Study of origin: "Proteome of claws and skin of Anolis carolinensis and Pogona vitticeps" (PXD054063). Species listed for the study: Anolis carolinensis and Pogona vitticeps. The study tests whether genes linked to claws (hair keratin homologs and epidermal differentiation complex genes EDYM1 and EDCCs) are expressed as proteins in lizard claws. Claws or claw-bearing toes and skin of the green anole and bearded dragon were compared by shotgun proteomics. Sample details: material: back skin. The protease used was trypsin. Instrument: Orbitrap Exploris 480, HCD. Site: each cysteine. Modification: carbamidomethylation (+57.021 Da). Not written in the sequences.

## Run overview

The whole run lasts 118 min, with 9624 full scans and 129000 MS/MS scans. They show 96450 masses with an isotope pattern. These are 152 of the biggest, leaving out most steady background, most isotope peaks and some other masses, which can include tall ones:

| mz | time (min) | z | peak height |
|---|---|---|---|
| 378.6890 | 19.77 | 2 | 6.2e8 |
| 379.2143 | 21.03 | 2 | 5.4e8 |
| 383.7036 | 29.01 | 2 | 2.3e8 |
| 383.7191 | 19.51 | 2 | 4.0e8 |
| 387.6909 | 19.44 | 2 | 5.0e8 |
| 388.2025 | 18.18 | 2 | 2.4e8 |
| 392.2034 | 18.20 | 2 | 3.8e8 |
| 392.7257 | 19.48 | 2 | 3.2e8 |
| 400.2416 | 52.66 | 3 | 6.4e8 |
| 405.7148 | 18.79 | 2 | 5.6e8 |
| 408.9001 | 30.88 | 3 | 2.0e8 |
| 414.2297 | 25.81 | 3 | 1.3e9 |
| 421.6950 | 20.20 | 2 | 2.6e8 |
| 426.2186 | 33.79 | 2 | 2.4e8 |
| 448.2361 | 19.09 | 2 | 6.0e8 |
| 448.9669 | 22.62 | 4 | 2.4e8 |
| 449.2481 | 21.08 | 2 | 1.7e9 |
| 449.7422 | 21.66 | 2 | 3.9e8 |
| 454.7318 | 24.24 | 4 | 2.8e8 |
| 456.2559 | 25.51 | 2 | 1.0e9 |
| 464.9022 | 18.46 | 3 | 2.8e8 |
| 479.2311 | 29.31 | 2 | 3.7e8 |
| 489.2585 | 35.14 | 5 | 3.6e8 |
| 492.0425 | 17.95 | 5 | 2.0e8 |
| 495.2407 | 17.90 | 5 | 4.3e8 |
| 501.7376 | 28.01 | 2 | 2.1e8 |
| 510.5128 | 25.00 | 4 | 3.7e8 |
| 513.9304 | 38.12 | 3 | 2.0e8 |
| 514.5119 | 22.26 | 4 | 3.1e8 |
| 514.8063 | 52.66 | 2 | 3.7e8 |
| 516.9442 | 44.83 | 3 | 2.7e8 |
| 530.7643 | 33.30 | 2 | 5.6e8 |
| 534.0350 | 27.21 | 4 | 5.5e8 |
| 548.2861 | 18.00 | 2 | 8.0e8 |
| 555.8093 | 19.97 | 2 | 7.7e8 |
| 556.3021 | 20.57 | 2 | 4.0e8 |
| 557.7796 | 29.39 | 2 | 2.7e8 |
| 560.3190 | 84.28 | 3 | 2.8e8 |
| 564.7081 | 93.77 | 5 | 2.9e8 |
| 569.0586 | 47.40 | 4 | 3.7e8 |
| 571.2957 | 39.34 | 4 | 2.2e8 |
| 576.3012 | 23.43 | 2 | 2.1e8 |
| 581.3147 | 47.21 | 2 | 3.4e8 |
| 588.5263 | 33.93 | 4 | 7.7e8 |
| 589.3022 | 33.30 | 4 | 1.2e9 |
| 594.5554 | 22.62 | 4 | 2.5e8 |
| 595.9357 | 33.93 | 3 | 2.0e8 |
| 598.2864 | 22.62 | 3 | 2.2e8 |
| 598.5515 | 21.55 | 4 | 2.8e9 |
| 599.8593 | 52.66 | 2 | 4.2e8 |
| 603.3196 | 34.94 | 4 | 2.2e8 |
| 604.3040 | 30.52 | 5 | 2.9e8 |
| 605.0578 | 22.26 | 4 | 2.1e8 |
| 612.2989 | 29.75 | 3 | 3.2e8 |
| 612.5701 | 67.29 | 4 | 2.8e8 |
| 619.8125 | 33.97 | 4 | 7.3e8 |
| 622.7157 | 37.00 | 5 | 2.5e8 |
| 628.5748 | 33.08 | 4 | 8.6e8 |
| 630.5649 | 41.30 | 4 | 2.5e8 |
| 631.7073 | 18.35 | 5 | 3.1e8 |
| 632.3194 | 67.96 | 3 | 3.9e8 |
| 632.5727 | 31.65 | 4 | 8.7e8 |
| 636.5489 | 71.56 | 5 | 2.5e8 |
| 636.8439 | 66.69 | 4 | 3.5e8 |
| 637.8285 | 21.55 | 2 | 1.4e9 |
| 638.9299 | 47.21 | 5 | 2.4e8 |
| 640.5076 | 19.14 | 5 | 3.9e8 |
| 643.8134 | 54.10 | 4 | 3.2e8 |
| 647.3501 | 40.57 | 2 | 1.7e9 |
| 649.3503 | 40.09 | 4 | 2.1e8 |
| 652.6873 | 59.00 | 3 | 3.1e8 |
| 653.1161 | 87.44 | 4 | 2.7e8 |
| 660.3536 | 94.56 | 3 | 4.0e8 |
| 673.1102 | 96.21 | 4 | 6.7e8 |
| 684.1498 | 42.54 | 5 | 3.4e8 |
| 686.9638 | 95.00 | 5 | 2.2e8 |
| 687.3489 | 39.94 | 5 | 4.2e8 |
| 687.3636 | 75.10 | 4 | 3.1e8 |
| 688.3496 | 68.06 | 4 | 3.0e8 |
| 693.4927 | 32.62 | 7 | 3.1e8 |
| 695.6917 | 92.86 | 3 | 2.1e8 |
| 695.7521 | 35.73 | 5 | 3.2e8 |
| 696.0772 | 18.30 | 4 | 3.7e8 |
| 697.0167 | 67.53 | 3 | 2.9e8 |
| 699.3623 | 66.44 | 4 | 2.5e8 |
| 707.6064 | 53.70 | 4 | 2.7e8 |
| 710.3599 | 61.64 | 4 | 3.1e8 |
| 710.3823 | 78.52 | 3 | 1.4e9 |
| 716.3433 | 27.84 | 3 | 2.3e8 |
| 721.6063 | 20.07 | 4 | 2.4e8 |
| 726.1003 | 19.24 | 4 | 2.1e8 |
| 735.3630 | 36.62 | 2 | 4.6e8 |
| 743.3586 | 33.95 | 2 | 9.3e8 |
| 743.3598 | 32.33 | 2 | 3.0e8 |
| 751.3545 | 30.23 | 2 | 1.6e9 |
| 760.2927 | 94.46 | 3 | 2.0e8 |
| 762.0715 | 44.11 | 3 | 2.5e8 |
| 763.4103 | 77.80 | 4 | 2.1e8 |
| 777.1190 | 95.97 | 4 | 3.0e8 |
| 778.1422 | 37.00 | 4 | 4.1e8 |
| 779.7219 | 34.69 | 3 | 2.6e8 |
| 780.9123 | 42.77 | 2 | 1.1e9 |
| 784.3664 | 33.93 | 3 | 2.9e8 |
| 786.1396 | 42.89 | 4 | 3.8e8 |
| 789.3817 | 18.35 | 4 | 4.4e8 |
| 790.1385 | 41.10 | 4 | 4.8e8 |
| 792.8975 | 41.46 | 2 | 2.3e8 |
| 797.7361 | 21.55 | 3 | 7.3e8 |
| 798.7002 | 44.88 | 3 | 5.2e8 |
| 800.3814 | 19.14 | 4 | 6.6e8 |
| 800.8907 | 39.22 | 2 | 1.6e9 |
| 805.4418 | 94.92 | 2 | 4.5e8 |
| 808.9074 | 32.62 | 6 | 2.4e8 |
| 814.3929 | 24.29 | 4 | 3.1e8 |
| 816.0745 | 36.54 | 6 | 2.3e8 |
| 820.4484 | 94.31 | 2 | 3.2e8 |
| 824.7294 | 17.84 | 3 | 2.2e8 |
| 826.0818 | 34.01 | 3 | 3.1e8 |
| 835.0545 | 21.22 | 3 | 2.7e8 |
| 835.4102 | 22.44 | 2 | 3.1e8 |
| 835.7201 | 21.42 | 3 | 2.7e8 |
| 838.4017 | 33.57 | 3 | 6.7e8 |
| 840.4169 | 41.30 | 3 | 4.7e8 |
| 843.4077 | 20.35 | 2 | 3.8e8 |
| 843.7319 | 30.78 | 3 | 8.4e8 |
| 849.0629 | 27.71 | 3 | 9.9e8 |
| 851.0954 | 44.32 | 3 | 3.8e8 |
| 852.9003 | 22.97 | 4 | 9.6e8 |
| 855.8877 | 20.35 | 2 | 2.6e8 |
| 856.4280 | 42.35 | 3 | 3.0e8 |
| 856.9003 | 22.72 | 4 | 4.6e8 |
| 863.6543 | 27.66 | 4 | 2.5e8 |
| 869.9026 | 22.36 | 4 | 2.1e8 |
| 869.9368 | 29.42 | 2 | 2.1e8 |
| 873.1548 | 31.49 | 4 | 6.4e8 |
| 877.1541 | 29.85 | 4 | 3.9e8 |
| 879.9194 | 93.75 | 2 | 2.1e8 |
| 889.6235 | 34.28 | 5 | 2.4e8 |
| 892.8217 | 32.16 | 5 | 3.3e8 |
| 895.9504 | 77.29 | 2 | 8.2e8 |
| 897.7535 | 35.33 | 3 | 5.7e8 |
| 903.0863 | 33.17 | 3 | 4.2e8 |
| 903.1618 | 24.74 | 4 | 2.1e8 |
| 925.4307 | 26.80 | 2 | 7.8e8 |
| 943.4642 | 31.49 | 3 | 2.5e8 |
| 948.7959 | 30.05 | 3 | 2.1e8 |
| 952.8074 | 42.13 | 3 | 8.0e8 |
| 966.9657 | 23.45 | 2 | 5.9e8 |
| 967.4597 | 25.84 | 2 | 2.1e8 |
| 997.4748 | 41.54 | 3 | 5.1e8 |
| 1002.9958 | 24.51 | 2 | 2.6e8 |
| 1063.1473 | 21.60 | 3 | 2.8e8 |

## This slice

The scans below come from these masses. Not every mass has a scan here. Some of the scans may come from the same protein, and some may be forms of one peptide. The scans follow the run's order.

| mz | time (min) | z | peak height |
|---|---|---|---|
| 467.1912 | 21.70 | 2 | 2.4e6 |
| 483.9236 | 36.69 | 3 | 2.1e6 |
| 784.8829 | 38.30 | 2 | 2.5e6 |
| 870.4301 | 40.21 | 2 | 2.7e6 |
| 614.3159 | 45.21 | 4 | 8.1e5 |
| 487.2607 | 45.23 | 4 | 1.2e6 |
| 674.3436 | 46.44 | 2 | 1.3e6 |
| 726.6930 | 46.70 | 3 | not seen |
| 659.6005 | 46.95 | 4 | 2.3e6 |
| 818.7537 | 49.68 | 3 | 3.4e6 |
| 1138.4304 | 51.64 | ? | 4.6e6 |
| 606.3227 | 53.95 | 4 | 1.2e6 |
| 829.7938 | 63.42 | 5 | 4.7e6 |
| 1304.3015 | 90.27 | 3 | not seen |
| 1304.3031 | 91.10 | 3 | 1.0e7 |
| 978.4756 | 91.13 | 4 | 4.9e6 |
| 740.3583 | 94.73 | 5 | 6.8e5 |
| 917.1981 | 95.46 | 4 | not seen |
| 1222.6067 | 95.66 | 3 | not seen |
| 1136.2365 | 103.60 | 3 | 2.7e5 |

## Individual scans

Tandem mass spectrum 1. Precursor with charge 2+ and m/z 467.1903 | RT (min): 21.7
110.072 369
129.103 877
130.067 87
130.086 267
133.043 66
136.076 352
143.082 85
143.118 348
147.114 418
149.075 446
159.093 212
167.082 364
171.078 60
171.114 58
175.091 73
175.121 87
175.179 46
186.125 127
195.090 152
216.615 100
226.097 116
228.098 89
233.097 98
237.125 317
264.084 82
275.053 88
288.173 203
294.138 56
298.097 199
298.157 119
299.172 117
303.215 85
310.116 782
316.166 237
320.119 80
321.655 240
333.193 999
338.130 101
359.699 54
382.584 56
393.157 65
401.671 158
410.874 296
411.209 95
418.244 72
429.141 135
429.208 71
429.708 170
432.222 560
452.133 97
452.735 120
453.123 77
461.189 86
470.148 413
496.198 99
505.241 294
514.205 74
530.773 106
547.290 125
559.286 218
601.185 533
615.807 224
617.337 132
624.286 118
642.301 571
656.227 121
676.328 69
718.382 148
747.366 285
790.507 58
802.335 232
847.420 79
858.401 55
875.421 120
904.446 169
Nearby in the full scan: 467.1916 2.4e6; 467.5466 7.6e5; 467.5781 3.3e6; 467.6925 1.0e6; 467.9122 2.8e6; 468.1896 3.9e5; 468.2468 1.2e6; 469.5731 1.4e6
Interpretation: MCHGDWK [98%]
Identified fragments: 110.072: imm(H), 129.103: y1-H2O, 130.086: y1-NH3, 133.043: imm(C(cam)), 147.114: y1, 159.093: imm(W), 264.084: a2, 310.116: int. HGD, 316.166: y2-NH3, 321.655: y5²⁺, 333.193: y2, 393.157: y6-NH3²⁺, 401.671: y6²⁺, 429.141: b3, 470.148: int. CHGD, 496.198: int. HGDW, 505.241: y4, 601.185: b5, 624.286: y5-H2O, 642.301: y5, 802.335: y6

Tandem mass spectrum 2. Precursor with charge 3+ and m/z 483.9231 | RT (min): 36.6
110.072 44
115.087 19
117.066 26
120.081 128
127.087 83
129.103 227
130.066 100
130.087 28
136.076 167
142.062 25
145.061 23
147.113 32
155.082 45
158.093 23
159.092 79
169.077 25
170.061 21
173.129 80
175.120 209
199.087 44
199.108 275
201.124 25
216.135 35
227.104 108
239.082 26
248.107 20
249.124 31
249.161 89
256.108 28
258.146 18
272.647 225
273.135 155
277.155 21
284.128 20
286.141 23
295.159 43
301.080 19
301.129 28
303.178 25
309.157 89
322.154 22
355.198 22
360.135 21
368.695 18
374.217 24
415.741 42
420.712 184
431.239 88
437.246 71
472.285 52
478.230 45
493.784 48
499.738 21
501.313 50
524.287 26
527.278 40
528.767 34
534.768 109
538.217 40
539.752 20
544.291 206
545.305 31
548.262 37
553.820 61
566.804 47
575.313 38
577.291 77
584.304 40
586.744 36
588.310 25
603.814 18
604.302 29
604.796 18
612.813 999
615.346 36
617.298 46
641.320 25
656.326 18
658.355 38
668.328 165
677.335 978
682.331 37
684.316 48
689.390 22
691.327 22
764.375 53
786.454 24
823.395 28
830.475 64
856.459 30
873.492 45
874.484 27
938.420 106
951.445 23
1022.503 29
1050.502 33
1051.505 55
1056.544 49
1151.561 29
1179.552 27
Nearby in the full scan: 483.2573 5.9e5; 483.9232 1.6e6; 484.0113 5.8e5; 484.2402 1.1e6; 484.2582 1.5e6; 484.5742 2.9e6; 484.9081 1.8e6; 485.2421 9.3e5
Interpretation: NWYISK[Carbamyl]NPKEK [20%]; or NWYISKNPK[Carbamyl]EK [15%]
Identified fragments (top candidate): 129.103: y1-H2O, 130.066: y2-NH3²⁺, 130.087: y1-NH3, 136.076: imm(Y), 147.113: y1, 159.092: imm(W), 258.146: y2-H2O, 273.135: a2, 301.129: b2, 437.246: y7²⁺, 493.784: y8²⁺, 501.313: y4, 566.804: y9-NH3²⁺, 575.313: y9²⁺, 615.346: y5, 786.454: y6, 856.459: y7-NH3, 873.492: y7

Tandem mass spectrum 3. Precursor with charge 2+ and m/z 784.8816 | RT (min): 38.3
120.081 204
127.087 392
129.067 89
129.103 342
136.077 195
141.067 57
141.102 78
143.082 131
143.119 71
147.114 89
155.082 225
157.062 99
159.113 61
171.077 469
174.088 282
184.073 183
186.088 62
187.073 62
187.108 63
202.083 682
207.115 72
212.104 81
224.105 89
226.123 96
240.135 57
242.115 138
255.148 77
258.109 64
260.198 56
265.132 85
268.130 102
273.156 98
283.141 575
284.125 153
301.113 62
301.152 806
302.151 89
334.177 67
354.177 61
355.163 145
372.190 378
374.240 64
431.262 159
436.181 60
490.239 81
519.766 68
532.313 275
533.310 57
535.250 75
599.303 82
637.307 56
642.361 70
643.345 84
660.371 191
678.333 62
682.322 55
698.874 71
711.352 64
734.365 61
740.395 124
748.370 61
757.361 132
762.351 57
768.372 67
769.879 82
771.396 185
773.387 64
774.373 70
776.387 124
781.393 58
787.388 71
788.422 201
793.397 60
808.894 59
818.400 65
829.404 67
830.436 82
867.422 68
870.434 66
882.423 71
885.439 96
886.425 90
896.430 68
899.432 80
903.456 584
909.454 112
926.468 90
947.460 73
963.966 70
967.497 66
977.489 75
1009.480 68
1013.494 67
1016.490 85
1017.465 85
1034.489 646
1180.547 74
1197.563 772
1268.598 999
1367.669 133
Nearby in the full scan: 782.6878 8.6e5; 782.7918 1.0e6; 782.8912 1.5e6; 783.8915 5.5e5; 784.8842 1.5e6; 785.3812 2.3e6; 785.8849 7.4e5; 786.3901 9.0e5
Interpretation: NSVAYMDQQTGNLK [90%]
Identified fragments: 129.103: y1-H2O, 136.077: imm(Y), 147.114: y1, 159.113: int. SV-CO, 174.088: a2, 184.073: b2-H2O, 187.108: int. SV, 202.083: b2, 260.198: y2, 273.156: a3, 283.141: b3-H2O, 284.125: b3-NH3, 301.152: b3, 334.177: int. VAY, 354.177: b4-H2O, 355.163: b4-NH3, 372.190: b4, 374.240: y3, 431.262: y4, 532.313: y5, 535.250: b5, 642.361: y6-H2O, 643.345: y6-NH3, 660.371: y6, 771.396: y7-NH3, 788.422: y7, 885.439: y8-H2O, 886.425: y8-NH3, 903.456: y8, 1016.490: y9-H2O, 1017.465: y9-NH3, 1034.489: y9, 1180.547: y10-NH3, 1197.563: y10, 1268.598: y11, 1367.669: y12

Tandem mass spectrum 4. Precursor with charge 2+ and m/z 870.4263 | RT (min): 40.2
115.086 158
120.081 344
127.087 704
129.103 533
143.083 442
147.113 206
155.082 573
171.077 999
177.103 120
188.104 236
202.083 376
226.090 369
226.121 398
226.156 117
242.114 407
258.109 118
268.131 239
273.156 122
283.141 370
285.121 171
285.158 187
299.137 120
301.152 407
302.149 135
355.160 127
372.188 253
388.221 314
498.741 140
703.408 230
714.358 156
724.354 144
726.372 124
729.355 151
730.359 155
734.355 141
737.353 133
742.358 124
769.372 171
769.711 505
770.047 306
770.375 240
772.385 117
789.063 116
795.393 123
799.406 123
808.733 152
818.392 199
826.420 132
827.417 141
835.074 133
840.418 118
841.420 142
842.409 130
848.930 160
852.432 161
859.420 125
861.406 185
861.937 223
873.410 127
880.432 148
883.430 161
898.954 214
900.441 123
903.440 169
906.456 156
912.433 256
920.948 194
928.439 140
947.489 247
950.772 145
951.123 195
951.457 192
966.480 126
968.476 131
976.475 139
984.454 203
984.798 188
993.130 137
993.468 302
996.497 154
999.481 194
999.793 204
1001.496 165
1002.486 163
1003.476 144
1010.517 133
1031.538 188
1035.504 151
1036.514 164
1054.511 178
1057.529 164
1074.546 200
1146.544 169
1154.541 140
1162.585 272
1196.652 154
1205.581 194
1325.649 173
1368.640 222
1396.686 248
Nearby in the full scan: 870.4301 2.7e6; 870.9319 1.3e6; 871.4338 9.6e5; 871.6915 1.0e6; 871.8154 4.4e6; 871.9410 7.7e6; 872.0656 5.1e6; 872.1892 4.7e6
Interpretation: NSVAYMDQQTGNLK[Carbamyl]K [40%]
Identified fragments: 129.103: y1-H2O, 147.113: y1, 202.083: b2, 273.156: a3, 283.141: b3-H2O, 301.152: b3, 355.160: b4-NH3, 372.188: b4, 703.408: y6, 861.406: precursor-H2O²⁺, 1057.529: y9-NH3, 1074.546: y9, 1205.581: y10, 1368.640: y11

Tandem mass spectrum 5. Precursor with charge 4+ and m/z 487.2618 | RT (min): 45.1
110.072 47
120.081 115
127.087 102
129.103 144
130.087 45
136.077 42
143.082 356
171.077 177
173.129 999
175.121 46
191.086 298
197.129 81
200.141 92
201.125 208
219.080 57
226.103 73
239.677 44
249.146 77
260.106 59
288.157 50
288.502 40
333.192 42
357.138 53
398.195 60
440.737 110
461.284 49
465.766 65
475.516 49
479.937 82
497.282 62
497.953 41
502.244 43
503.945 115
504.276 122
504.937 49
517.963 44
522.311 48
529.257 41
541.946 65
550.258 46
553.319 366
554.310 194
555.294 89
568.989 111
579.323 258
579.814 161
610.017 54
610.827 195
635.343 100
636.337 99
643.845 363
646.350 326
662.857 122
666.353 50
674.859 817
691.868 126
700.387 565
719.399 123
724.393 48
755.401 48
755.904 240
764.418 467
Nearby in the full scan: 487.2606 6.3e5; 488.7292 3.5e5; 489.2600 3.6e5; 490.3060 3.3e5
Interpretation: SLSMQIENIRSPEGTRK [99%]
Identified fragments: 129.103: y1-H2O, 130.087: y1-NH3, 173.129: a2, 201.125: b2, 288.157: b3, 461.284: y4, 465.766: y8²⁺, 579.323: y10²⁺, 643.845: y11²⁺, 691.868: y12-NH3²⁺, 700.387: y12²⁺, 755.904: y13-NH3²⁺, 764.418: y13²⁺

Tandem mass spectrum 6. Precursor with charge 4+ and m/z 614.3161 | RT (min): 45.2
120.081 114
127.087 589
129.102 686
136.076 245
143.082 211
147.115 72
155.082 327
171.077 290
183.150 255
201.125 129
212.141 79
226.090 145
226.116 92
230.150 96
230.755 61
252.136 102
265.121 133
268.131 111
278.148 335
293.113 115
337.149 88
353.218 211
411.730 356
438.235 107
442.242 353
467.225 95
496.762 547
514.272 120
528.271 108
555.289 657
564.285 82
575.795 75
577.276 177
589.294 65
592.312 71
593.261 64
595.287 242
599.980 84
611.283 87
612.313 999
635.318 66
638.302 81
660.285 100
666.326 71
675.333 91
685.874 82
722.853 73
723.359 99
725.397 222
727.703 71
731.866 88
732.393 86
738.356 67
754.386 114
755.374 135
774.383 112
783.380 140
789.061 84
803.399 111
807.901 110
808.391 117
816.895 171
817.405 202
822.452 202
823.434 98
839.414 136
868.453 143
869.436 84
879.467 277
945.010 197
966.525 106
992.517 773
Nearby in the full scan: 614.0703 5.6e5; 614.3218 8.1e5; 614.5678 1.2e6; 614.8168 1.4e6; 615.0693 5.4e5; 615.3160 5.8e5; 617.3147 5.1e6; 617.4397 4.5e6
Interpretation: GPPGSAGAP[Oxidation]GKDGLNGLP[Oxidation]GPIGP[Oxidation]P[Oxidation]GPR [30%]
Identified fragments: 127.087: a2, 143.082: int. P[Oxidation]G-CO, 155.082: b2, 171.077: int. P[Oxidation]G, 252.136: b3, 268.131: int. P[Oxidation]GP, 278.148: y5²⁺, 411.730: y8²⁺, 438.235: int. P[Oxidation]GPIG, 442.242: y4, 467.225: b6, 496.762: y10²⁺, 555.289: y5, 575.795: y25⁴⁺, 577.276: b8-H2O, 595.287: b8, 612.313: y6, 638.302: b15-NH3²⁺, 666.326: b16-H2O²⁺, 675.333: b16²⁺, 722.853: b17-H2O²⁺, 723.359: b17-NH3²⁺, 725.397: y7, 731.866: b17²⁺, 807.901: b19-H2O²⁺, 808.391: b19-NH3²⁺, 816.895: b19²⁺, 822.452: y8, 879.467: y9, 992.517: y10

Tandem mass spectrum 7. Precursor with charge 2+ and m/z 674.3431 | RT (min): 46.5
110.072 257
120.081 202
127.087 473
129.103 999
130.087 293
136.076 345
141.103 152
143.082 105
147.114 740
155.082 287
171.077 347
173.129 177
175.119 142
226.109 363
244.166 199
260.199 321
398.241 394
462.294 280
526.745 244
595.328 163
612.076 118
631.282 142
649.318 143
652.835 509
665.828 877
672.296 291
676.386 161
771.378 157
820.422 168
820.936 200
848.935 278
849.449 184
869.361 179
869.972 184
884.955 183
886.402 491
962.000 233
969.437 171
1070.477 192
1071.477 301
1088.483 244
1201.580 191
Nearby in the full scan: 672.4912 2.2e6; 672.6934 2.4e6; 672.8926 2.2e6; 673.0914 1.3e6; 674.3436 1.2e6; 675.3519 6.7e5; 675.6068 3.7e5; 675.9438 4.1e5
Interpretation: [Carbamyl]-DRDLEVDTTLK [55%]
Identified fragments: 129.103: y1-H2O, 130.087: y1-NH3, 147.114: y1, 260.199: y2, 462.294: y4, 595.328: y10²⁺, 665.828: precursor-NH3²⁺, 672.296: b5, 676.386: y6, 771.378: b6, 869.361: b7-NH3, 886.402: b7, 969.437: b8-H2O, 1070.477: b9-H2O, 1071.477: b9-NH3, 1088.483: b9, 1201.580: b10

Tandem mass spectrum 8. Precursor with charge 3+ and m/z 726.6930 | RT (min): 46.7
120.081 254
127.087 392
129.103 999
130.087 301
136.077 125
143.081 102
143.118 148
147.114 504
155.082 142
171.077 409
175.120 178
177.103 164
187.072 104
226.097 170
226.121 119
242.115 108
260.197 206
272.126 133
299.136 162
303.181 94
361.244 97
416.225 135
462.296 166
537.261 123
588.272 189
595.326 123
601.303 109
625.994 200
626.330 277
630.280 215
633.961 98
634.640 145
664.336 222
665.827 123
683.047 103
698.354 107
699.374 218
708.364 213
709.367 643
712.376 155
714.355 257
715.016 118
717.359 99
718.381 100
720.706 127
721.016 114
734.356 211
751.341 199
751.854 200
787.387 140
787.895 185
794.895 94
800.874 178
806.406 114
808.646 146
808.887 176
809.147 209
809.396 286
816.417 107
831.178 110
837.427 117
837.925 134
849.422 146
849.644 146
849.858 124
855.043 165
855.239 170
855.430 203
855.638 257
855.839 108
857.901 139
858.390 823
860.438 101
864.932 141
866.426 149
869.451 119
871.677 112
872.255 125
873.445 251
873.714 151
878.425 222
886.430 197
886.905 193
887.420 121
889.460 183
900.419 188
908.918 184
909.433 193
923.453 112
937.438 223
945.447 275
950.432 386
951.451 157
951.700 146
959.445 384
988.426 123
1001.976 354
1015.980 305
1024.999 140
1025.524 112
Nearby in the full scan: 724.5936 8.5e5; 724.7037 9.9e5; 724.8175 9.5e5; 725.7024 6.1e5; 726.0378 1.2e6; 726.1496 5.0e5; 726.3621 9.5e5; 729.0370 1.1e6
Interpretation: ADDANVMRDRDLEVDTTLK as its M+1 isotope [98%]
Identified fragments: 129.103: y1-H2O, 130.087: y1-NH3, 147.114: y1, 187.072: b2, 260.197: y2, 361.244: y3, 462.296: y4, 595.326: y10²⁺, 625.994: y16³⁺, 626.330: y16³⁺ iso1, 630.280: b11²⁺, 664.336: y17³⁺, 751.341: b13²⁺, 787.895: y13-NH3²⁺, 800.874: b14²⁺, 837.427: y14-NH3²⁺, 837.925: y14-NH3²⁺ iso1, 858.390: b15²⁺, 908.918: b16²⁺, 950.432: b17-H2O²⁺, 959.445: b17²⁺, 988.426: b9, 1015.980: b18²⁺

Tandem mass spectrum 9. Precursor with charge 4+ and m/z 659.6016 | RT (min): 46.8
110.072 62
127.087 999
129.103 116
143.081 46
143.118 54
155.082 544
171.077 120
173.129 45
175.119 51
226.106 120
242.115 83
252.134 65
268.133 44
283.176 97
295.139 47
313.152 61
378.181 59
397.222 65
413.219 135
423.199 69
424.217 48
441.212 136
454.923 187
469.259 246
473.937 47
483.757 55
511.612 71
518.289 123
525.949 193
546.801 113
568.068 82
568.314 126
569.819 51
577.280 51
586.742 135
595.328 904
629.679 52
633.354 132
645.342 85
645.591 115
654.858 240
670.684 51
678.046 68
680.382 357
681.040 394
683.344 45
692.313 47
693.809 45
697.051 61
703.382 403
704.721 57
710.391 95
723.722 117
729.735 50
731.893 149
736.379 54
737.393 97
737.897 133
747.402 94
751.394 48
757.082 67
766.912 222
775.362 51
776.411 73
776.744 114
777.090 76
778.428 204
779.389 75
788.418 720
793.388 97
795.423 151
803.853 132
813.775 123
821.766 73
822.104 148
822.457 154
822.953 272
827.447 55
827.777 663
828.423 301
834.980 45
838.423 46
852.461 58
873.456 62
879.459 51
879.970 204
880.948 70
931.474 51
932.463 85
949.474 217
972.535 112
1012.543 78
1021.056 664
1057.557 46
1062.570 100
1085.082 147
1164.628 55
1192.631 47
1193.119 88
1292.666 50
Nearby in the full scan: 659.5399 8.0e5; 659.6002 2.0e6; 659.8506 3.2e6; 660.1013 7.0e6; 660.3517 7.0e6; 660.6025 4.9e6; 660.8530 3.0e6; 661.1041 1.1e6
Interpretation: GPPGSAGAPGKDGLNGLPGPIGP[Oxidation]P[Oxidation]GPRGR [35%]; or GPPGSAGAPGKDGLNGLPGPIGPP[Oxidation]GP[Oxidation]RGR [35%]
Identified fragments (top candidate): 127.087: a2, 143.081: int. GP[Oxidation]-CO, 155.082: b2, 171.077: int. GP[Oxidation], 175.119: y1, 242.115: int. PGS, 252.134: b3, 268.133: int. P[Oxidation]GP, 283.176: int. PGK, 313.152: int. PGSA, 378.181: b5-H2O, 397.222: y12³⁺, 413.219: y8²⁺, 441.212: int. PGSAGA, 518.289: y10²⁺, 546.801: y11²⁺, 568.314: int. PGKDGL, 577.280: b8-H2O, 595.328: y12²⁺, 629.679: y19³⁺, 645.342: y28⁴⁺, 645.591: y28⁴⁺ iso1, 680.382: y14²⁺, 681.040: y21³⁺, 704.721: y22³⁺, 723.722: y23³⁺, 747.402: y24³⁺, 751.394: y7-NH3, 776.411: y25³⁺, 776.744: y25³⁺ iso1, 795.423: y26³⁺, 822.457: y17²⁺, 822.953: y17²⁺ iso1, 827.777: y27³⁺, 879.970: y18²⁺, 972.535: y20²⁺, 1012.543: y21-NH3²⁺, 1021.056: y21²⁺, 1085.082: y23²⁺, 1192.631: y26²⁺

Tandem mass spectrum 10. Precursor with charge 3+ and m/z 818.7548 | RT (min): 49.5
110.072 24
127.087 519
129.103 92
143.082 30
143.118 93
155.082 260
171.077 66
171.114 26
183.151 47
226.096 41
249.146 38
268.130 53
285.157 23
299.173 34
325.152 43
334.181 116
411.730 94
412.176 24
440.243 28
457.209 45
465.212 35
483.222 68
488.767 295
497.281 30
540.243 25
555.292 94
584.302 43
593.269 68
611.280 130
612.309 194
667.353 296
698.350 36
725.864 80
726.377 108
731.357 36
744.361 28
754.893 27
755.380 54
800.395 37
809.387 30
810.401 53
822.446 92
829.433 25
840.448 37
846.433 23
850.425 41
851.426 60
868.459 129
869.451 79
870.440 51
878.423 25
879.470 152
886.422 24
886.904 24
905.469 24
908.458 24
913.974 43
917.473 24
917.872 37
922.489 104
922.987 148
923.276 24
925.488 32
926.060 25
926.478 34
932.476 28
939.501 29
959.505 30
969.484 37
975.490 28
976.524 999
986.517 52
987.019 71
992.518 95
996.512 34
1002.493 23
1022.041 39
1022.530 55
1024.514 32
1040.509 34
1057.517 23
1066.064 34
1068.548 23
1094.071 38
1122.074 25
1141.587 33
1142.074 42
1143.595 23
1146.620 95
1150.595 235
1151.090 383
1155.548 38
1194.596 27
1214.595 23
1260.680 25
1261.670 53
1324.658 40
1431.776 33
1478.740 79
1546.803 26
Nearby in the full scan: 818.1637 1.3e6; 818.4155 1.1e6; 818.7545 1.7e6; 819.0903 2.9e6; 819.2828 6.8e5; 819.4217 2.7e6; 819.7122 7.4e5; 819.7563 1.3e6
Interpretation: GPP[Oxidation]GSAGAP[Oxidation]GKDGLNGLPGPIGP[Oxidation]P[Oxidation]GPR [35%]; or GPP[Oxidation]GSAGAP[Oxidation]GKDGLNGLPGPIGPP[Oxidation]GP[Oxidation]R [35%]
Identified fragments (top candidate): 127.087: a2, 143.082: int. P[Oxidation]G-CO, 143.118: int. GL-CO, 155.082: b2, 171.077: int. P[Oxidation]G, 171.114: int. GL, 268.130: b3, 285.157: int. GLN, 299.173: int. P[Oxidation]GK, 325.152: b4, 411.730: y8²⁺, 440.243: y9²⁺, 457.209: int. P[Oxidation]GSAGA, 465.212: b6-H2O, 483.222: b6, 488.767: y10²⁺, 540.243: b7, 555.292: y5, 584.302: int. P[Oxidation]GKDGL, 593.269: b8-H2O, 611.280: b8, 612.309: y6, 731.357: b17-NH3²⁺, 822.446: y8, 879.470: y9, 913.974: y19-NH3²⁺, 922.489: y19²⁺, 922.987: y19²⁺ iso1, 959.505: y10-NH3, 976.524: y10, 986.517: y21²⁺, 987.019: y21²⁺ iso1, 1022.041: y22²⁺, 1094.071: y24²⁺, 1141.587: y25-H2O²⁺, 1142.074: y25-NH3²⁺, 1146.620: y12, 1150.595: y25²⁺, 1151.090: y25²⁺ iso1, 1194.596: b14, 1260.680: y13, 1478.740: b17

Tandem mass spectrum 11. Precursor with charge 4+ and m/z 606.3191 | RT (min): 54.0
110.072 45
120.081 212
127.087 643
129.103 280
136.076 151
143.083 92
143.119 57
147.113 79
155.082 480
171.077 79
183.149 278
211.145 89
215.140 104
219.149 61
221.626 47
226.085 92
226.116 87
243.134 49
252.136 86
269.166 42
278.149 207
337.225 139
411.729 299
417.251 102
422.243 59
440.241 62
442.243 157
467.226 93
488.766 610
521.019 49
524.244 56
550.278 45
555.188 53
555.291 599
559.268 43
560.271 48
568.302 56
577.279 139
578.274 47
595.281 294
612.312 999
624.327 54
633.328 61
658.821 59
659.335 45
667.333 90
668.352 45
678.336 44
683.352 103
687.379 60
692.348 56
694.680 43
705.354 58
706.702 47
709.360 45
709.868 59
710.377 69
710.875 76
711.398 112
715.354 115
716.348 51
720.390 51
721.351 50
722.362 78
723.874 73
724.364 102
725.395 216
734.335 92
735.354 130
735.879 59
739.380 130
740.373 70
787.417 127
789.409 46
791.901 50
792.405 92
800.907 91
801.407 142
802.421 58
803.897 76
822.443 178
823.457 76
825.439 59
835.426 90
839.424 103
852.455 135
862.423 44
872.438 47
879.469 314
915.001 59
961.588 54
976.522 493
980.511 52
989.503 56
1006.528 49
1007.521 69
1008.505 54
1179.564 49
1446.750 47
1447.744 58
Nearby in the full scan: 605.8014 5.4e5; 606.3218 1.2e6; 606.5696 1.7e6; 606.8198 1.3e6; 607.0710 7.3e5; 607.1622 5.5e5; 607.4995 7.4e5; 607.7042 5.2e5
Interpretation: GPPGSAGAPGKDGLNGLPGPIGP[Oxidation]P[Oxidation]GPR [70%]
Identified fragments: 127.087: a2, 143.083: int. GP[Oxidation]-CO, 155.082: b2, 171.077: int. GP[Oxidation], 183.149: int. LP-CO, 211.145: int. LP, 221.626: y4²⁺, 252.136: b3, 278.149: y5²⁺, 411.729: y8²⁺, 422.243: int. PGPIG, 440.241: y9²⁺, 442.243: y4, 467.226: b6, 488.766: y10²⁺, 524.244: b7, 555.291: y5, 577.279: b8-H2O, 595.281: b8, 612.312: y6, 658.821: b16-NH3²⁺, 667.333: b16²⁺, 687.379: y14²⁺, 692.348: b9, 715.354: b17-NH3²⁺, 723.874: b17²⁺, 725.395: y7, 791.901: b19-H2O²⁺, 792.405: b19-NH3²⁺, 800.907: b19²⁺, 801.407: b19²⁺ iso1, 822.443: y8, 879.469: y9, 976.522: y10, 1446.750: b17, 1447.744: b17 iso1

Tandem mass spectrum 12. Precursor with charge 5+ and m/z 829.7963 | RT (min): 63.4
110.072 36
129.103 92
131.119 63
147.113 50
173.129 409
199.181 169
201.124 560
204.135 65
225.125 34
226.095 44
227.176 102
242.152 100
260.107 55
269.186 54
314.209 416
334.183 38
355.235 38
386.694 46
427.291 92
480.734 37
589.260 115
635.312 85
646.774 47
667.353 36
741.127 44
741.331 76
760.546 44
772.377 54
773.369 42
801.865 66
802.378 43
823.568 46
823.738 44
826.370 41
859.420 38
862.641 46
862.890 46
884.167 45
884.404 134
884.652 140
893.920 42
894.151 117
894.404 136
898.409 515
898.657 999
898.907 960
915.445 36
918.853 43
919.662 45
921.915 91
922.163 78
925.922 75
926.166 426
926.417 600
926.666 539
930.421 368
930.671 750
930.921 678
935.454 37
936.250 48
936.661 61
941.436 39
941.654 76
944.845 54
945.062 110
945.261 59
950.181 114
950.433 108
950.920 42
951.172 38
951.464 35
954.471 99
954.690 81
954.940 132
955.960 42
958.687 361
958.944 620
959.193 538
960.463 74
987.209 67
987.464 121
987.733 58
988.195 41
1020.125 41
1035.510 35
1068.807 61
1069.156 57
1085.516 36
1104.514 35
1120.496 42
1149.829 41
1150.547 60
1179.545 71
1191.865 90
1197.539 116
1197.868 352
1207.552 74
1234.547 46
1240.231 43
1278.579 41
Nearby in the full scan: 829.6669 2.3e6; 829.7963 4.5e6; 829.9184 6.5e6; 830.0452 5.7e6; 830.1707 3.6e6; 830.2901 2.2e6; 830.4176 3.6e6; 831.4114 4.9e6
Interpretation: SLILQGSNEIEIRSEGNSRFTYGATEDGCTSHTGSWGK [90%]
Identified fragments: 110.072: imm(H), 129.103: y1-H2O, 147.113: y1, 173.129: a2, 201.124: b2, 204.135: y2, 314.209: b3, 386.694: y7²⁺, 427.291: b4, 480.734: y9²⁺, 589.260: y11²⁺, 635.312: y6, 646.774: y12²⁺, 772.377: y7, 859.420: y8, 960.463: y9, 1120.496: y10, 1197.539: y33³⁺, 1197.868: y33³⁺ iso1, 1240.231: y34³⁺

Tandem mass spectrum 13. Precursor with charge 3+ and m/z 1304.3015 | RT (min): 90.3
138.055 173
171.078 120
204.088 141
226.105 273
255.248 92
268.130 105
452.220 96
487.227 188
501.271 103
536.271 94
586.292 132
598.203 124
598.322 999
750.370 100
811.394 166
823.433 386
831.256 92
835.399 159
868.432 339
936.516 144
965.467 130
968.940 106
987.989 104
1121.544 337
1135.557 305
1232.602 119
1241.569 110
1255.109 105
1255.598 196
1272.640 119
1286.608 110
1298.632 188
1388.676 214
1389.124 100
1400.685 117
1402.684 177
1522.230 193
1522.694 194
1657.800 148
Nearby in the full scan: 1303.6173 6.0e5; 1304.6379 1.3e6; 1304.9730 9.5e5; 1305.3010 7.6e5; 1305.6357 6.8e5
Interpretation: GRTGDVGPAGPP[Oxidation]GPP[Oxidation]GPP[Oxidation]GPP[Oxidation]GPPSGGFDFSFLPQPPQEK [35%]
Identified fragments: 171.078: int. P[Oxidation]G, 268.130: int. GPP[Oxidation], 487.227: b5, 501.271: y4, 586.292: b6, 598.322: y5, 750.370: b17²⁺, 811.394: b9, 823.433: y7, 835.399: b19²⁺, 868.432: b10, 936.516: y8, 965.467: b11, 987.989: y18²⁺, 1121.544: y21²⁺, 1135.557: b13, 1232.602: b14, 1255.109: y24²⁺, 1298.632: precursor-NH3³⁺, 1388.676: y27²⁺, 1402.684: b16, 1522.230: y30²⁺

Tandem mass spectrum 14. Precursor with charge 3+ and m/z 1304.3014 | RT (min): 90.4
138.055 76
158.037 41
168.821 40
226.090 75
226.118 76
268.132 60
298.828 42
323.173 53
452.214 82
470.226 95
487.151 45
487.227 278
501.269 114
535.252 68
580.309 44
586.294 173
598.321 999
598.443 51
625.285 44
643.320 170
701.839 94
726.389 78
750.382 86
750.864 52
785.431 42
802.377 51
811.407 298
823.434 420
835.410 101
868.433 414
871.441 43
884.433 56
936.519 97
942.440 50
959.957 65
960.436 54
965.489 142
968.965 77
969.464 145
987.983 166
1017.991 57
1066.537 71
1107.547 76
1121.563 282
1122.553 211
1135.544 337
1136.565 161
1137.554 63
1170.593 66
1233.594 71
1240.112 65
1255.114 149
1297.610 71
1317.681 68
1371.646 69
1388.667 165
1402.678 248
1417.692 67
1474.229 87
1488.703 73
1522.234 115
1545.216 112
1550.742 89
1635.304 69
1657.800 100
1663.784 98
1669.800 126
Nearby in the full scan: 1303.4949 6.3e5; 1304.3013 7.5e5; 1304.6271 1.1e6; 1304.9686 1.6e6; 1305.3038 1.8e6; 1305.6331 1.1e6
Interpretation: GRTGDVGPAGPP[Oxidation]GP[Oxidation]PGPP[Oxidation]GP[Oxidation]PGPPSGGFDFSFLPQPPQEK [15%]; or GRTGDVGPAGPP[Oxidation]GPP[Oxidation]GP[Oxidation]PGP[Oxidation]PGPPSGGFDFSFLPQPPQEK [10%]; or GRTGDVGPAGPP[Oxidation]GP[Oxidation]PGP[Oxidation]PGPP[Oxidation]GPPSGGFDFSFLPQPPQEK [10%]
Identified fragments (top candidate): 226.118: int. PQ, 268.132: int. GPP[Oxidation], 323.173: int. PQP, 452.214: int. PPQE, 487.227: b5, 501.269: y4, 535.252: int. PP[Oxidation]GP[Oxidation]PG, 580.309: y5-H2O, 586.294: b6, 598.321: y5, 643.320: b7, 701.839: b16²⁺, 726.389: y6, 811.407: b9, 823.434: y7, 835.410: b19²⁺, 868.433: b10, 936.519: y8, 959.957: b22-H2O²⁺, 960.436: b22-NH3²⁺, 965.489: b11, 968.965: b22²⁺, 969.464: b22²⁺ iso1, 987.983: y18²⁺, 1121.563: y21²⁺, 1135.544: b13, 1255.114: y24²⁺, 1297.610: b29²⁺, 1317.681: y11, 1388.667: y27²⁺, 1402.678: b16, 1522.234: y30²⁺, 1550.742: y31²⁺, 1669.800: b19

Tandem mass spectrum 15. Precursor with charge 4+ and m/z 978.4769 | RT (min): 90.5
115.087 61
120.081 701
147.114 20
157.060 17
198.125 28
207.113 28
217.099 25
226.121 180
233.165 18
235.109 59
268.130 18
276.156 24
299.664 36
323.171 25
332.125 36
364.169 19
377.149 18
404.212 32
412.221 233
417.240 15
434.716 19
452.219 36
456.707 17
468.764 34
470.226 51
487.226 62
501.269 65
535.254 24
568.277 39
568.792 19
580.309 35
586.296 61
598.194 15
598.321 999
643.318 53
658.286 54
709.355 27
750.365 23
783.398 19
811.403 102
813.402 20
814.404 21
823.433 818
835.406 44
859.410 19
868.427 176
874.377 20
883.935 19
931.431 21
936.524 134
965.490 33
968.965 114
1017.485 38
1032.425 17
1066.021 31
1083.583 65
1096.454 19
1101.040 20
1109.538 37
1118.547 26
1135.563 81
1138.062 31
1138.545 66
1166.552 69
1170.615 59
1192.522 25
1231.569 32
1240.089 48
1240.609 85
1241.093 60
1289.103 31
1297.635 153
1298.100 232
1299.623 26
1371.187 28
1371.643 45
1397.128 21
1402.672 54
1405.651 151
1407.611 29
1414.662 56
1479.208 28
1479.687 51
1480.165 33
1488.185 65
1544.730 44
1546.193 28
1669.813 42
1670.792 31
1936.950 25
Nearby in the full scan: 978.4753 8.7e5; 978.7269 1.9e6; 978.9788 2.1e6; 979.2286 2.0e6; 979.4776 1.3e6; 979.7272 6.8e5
Interpretation: GRTGDVGPAGPP[Oxidation]GPP[Oxidation]GPP[Oxidation]GPP[Oxidation]GPPSGGFDFSFLPQPPQEK [65%]; or GRTGDVGPAGPP[Oxidation]GP[Oxidation]PGPP[Oxidation]GPP[Oxidation]GPPSGGFDFSFLPQPPQEK [5%]
Identified fragments (top candidate): 120.081: imm(F), 147.114: y1, 198.125: int. PQ-CO, 226.121: int. PQ, 235.109: b5-H2O²⁺, 268.130: int. GPP[Oxidation], 276.156: y2, 299.664: y5²⁺, 323.171: int. PQP, 377.149: int. GGFD, 404.212: y3, 412.221: y7²⁺, 434.716: b10²⁺, 468.764: y8²⁺, 487.226: b5, 501.269: y4, 535.254: int. PP[Oxidation]GPP[Oxidation]G, 568.277: b13²⁺, 580.309: y5-H2O, 586.296: b6, 598.321: y5, 643.318: b7, 709.355: y6-NH3, 750.365: b17²⁺, 811.403: b9, 823.433: y7, 835.406: b19²⁺, 868.427: b10, 883.935: b20²⁺, 931.431: b21-H2O²⁺, 936.524: y8, 965.490: b11, 968.965: b22²⁺, 1017.485: b23²⁺, 1066.021: b24²⁺, 1083.583: y9, 1109.538: b25²⁺, 1135.563: b13, 1138.062: b26²⁺, 1166.552: b27²⁺, 1170.615: y10, 1231.569: b28-NH3²⁺, 1240.089: b28²⁺, 1289.103: b29-NH3²⁺, 1402.672: b16, 1405.651: b31-H2O²⁺, 1414.662: b31²⁺, 1479.687: b32-NH3²⁺, 1488.185: b32²⁺, 1544.730: b33²⁺, 1669.813: b19, 1936.950: b22

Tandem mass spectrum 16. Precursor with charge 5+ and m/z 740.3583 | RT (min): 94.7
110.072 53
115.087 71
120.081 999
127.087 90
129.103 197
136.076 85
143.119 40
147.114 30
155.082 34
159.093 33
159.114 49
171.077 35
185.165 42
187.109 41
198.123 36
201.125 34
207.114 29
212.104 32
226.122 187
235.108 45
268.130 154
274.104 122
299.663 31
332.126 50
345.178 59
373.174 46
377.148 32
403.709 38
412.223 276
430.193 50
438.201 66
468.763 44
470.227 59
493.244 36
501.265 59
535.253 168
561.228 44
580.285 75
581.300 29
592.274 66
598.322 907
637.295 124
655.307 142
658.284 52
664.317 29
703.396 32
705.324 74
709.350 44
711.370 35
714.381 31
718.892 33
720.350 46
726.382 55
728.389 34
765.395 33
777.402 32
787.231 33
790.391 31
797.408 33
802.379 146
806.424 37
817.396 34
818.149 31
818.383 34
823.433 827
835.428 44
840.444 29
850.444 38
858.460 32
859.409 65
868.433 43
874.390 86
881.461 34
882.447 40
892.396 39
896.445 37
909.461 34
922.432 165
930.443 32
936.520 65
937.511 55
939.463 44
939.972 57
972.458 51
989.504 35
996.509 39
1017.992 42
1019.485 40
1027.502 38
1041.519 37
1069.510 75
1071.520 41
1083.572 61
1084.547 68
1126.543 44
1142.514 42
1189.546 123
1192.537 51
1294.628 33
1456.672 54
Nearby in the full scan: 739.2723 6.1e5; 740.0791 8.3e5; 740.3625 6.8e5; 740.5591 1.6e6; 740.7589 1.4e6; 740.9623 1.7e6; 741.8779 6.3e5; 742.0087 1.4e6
Interpretation: TGDVGPAGPP[Oxidation]GPP[Oxidation]GP[Oxidation]PGP[Oxidation]PGPPSGGFDFSFLPQPPQEK [10%]; or TGDVGPAGP[Oxidation]PGPP[Oxidation]GPP[Oxidation]GP[Oxidation]PGPPSGGFDFSFLPQPPQEK [10%]; or TGDVGPAGP[Oxidation]PGPP[Oxidation]GP[Oxidation]PGPP[Oxidation]GPPSGGFDFSFLPQPPQEK [10%]
Identified fragments (top candidate): 120.081: imm(F), 127.087: int. GP-CO, 129.103: y1-H2O, 147.114: y1, 155.082: int. GP, 171.077: int. P[Oxidation]G, 198.123: int. PQ-CO, 207.114: int. FS-CO, 226.122: int. PQ, 235.108: int. FS, 268.130: int. GPP[Oxidation], 274.104: b3, 299.663: y5²⁺, 345.178: a4, 373.174: b4, 377.148: int. GGFD, 403.709: y7-NH3²⁺, 412.223: y7²⁺, 430.193: b5, 438.201: int. P[Oxidation]GPP[Oxidation]G, 468.763: y8²⁺, 493.244: int. PAGPP[Oxidation]G, 501.265: y4, 535.253: int. PP[Oxidation]GPP[Oxidation]G, 581.300: y5-NH3, 598.322: y5, 637.295: b8-H2O, 655.307: b8, 709.350: y6-NH3, 726.382: y6, 790.391: y13²⁺, 823.433: y7, 922.432: b11, 936.520: y8, 939.463: y17²⁺, 939.972: y17²⁺ iso1, 1019.485: b12, 1189.546: b14, 1456.672: b17

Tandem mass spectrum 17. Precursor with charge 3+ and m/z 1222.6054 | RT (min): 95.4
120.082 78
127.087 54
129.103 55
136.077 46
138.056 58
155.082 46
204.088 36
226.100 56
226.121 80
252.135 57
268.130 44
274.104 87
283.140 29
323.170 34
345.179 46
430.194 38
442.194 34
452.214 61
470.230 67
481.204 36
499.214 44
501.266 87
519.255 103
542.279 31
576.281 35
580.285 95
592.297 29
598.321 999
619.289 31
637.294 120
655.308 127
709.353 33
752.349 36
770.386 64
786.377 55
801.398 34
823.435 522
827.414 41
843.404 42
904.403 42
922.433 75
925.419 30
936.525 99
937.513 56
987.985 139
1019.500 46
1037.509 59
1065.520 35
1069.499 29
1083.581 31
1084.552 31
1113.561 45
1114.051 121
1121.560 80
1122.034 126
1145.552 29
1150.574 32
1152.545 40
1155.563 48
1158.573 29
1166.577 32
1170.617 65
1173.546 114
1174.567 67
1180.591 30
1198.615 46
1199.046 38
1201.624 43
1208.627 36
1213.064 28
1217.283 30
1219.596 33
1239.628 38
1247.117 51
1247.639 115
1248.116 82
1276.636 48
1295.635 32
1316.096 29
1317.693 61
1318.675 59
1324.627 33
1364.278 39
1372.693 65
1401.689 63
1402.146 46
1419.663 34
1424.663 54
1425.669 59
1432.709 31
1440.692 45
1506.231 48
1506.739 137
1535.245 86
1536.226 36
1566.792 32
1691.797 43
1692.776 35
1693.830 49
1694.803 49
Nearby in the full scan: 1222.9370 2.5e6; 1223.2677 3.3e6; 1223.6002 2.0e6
Interpretation: TGDVGPAGPP[Oxidation]GPPGPP[Oxidation]GPPGPPSGGFDFSFLPQPPQEK [20%]; or TGDVGPAGPP[Oxidation]GPPGPPGPP[Oxidation]GPPSGGFDFSFLPQPPQEK [15%]
Identified fragments (top candidate): 120.082: imm(F), 127.087: int. GP-CO, 129.103: y1-H2O, 155.082: int. GP, 226.121: int. PQ, 252.135: int. GPP, 268.130: int. GPP[Oxidation], 274.104: b3, 283.140: int. GPAG, 323.170: int. PQP, 430.194: b5, 452.214: int. PPQE, 501.266: y4, 519.255: int. PP[Oxidation]GPPG, 598.321: y5, 637.294: b8-H2O, 655.308: b8, 709.353: y6-NH3, 752.349: b9, 823.435: y7, 904.403: b11-H2O, 922.433: b11, 936.525: y8, 987.985: y18²⁺, 1083.581: y9, 1113.561: y21²⁺, 1155.563: b14-H2O, 1170.617: y10, 1173.546: b14, 1247.117: y24²⁺, 1317.693: y11, 1372.693: y27²⁺, 1432.709: y12, 1440.692: b17, 1506.231: y30²⁺, 1506.739: y30²⁺ iso1, 1691.797: b20, 1693.830: y15

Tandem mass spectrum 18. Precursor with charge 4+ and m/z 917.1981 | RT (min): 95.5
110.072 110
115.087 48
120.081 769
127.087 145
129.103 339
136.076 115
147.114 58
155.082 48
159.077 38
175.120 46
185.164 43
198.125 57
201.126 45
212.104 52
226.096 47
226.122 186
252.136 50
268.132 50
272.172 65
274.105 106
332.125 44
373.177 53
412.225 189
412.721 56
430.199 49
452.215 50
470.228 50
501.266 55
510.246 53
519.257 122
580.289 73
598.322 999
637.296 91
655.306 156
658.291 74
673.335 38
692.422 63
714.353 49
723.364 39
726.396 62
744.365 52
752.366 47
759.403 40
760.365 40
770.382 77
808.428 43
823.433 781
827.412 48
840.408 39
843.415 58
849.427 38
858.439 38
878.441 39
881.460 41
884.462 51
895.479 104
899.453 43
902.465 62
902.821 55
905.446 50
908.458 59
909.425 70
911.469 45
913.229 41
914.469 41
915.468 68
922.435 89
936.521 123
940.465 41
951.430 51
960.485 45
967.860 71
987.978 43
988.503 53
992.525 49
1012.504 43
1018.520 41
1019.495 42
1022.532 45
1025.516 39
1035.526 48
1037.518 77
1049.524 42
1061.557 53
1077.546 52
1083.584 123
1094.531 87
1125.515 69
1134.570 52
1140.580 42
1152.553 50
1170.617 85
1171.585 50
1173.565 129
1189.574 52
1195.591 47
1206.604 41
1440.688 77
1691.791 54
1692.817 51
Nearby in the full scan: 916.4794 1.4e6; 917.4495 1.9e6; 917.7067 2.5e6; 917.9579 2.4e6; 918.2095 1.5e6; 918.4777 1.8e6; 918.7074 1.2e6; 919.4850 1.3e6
Interpretation: TGDVGPAGPP[Oxidation]GPPGPP[Oxidation]GPPGPPSGGFDFSFLPQPPQEK [25%]; or TGDVGPAGPP[Oxidation]GPPGPPGPP[Oxidation]GPPSGGFDFSFLPQPPQEK [5%]
Identified fragments (top candidate): 120.081: imm(F), 127.087: int. GP-CO, 129.103: y1-H2O, 147.114: y1, 155.082: int. GP, 159.077: b2, 198.125: int. PQ-CO, 226.122: int. PQ, 252.136: int. GPP, 268.132: int. GPP[Oxidation], 274.105: b3, 373.177: b4, 412.225: y7²⁺, 430.199: b5, 452.215: int. PPQE, 501.266: y4, 519.257: int. PP[Oxidation]GPPG, 598.322: y5, 637.296: b8-H2O, 655.306: b8, 726.396: y6, 752.366: b9, 823.433: y7, 922.435: b11, 936.521: y8, 987.978: y18²⁺, 1019.495: b12, 1083.584: y9, 1170.617: y10, 1173.565: b14, 1189.574: y23-H2O²⁺, 1440.688: b17, 1691.791: b20

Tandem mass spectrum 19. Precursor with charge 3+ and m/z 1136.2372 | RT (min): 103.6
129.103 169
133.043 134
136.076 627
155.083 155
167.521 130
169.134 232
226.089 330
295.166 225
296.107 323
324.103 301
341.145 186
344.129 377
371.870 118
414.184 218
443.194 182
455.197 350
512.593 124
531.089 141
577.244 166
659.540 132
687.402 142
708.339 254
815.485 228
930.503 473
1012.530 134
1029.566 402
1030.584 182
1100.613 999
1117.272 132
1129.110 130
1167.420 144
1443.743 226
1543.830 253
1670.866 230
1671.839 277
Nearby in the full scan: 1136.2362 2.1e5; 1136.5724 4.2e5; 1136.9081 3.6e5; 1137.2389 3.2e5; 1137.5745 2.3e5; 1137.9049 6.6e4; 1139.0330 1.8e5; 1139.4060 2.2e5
Interpretation: TSRLPFIDVAPMDVGAPDQEFGLEIGPVCYL [90%]
Identified fragments: 133.043: imm(C(cam)), 136.076: imm(Y), 155.083: int. GP, 295.166: y2, 296.107: int. CY-CO, 324.103: int. CY, 341.145: int. PDQ, 344.129: int. PMD, 414.184: int. GPVC, 443.194: int. PMDV, 455.197: y3, 708.339: y6, 815.485: b7, 930.503: b8, 1029.566: b9, 1100.613: b10, 1443.743: b13, 1670.866: b16

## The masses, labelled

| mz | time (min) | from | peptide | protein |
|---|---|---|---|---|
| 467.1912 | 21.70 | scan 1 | MCHGDWK | COL1A1 |
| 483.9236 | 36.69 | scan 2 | NWYISK[Carbamyl]NPKEK (only a guess) | COL1A1, if the peptide is right |
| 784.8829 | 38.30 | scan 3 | NSVAYMDQQTGNLK | COL1A1 |
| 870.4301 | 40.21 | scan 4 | NSVAYMDQQTGNLK[Carbamyl]K (only a guess) | COL1A1, if the peptide is right |
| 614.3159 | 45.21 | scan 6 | GPPGSAGAP[Oxidation]GKDGLNGLP[Oxidation]GPIGP[Oxidation]P[Oxidation]GPR (only a guess) | COL1A1, if the peptide is right |
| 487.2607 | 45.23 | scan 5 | SLSMQIENIRSPEGTRK | COL1A1 |
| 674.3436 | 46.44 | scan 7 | [Carbamyl]-DRDLEVDTTLK (uncertain) | COL1A1, if the peptide is right |
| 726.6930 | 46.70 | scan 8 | ADDANVMRDRDLEVDTTLK as its M+1 isotope | COL1A1 |
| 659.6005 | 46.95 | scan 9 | GPPGSAGAPGKDGLNGLPGPIGP[Oxidation]P[Oxidation]GPRGR (only a guess) | COL1A1, if the peptide is right |
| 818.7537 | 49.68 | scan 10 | GPP[Oxidation]GSAGAP[Oxidation]GKDGLNGLPGPIGP[Oxidation]P[Oxidation]GPR (only a guess) | COL1A1, if the peptide is right |
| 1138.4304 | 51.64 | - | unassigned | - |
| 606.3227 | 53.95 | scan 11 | GPPGSAGAPGKDGLNGLPGPIGP[Oxidation]P[Oxidation]GPR (uncertain) | COL1A1, if the peptide is right |
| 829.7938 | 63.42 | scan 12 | SLILQGSNEIEIRSEGNSRFTYGATEDGCTSHTGSWGK | COL1A1 |
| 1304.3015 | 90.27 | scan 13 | GRTGDVGPAGPP[Oxidation]GPP[Oxidation]GPP[Oxidation]GPP[Oxidation]GPPSGGFDFSFLPQPPQEK (only a guess) | COL1A1, if the peptide is right |
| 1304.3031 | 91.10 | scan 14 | GRTGDVGPAGPP[Oxidation]GP[Oxidation]PGPP[Oxidation]GP[Oxidation]PGPPSGGFDFSFLPQPPQEK (only a guess) | COL1A1, if the peptide is right |
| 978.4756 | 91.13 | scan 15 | GRTGDVGPAGPP[Oxidation]GPP[Oxidation]GPP[Oxidation]GPP[Oxidation]GPPSGGFDFSFLPQPPQEK (uncertain) | COL1A1, if the peptide is right |
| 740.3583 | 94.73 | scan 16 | TGDVGPAGPP[Oxidation]GPP[Oxidation]GP[Oxidation]PGP[Oxidation]PGPPSGGFDFSFLPQPPQEK (only a guess) | COL1A1, if the peptide is right |
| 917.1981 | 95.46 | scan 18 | TGDVGPAGPP[Oxidation]GPPGPP[Oxidation]GPPGPPSGGFDFSFLPQPPQEK (only a guess) | COL1A1, if the peptide is right |
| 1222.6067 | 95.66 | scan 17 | TGDVGPAGPP[Oxidation]GPPGPP[Oxidation]GPPGPPSGGFDFSFLPQPPQEK (only a guess) | COL1A1, if the peptide is right |
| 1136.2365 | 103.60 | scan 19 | TSRLPFIDVAPMDVGAPDQEFGLEIGPVCYL | COL1A1 |

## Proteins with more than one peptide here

- Scans 1, 3, 5, 8, 12 and 19: 6 peptides of Collagen alpha-1(I) chain isoform X1 (COL1A1, A0A6J0TM70). These scans cover residues 1207-1242, 1253-1259, 1361-1374, 1376-1413 and 1423-1453 of its 1453 residues. Scans 2, 4, 6, 7, 9, 10, 11, 13, 14, 15, 16, 17 and 18 may belong here too.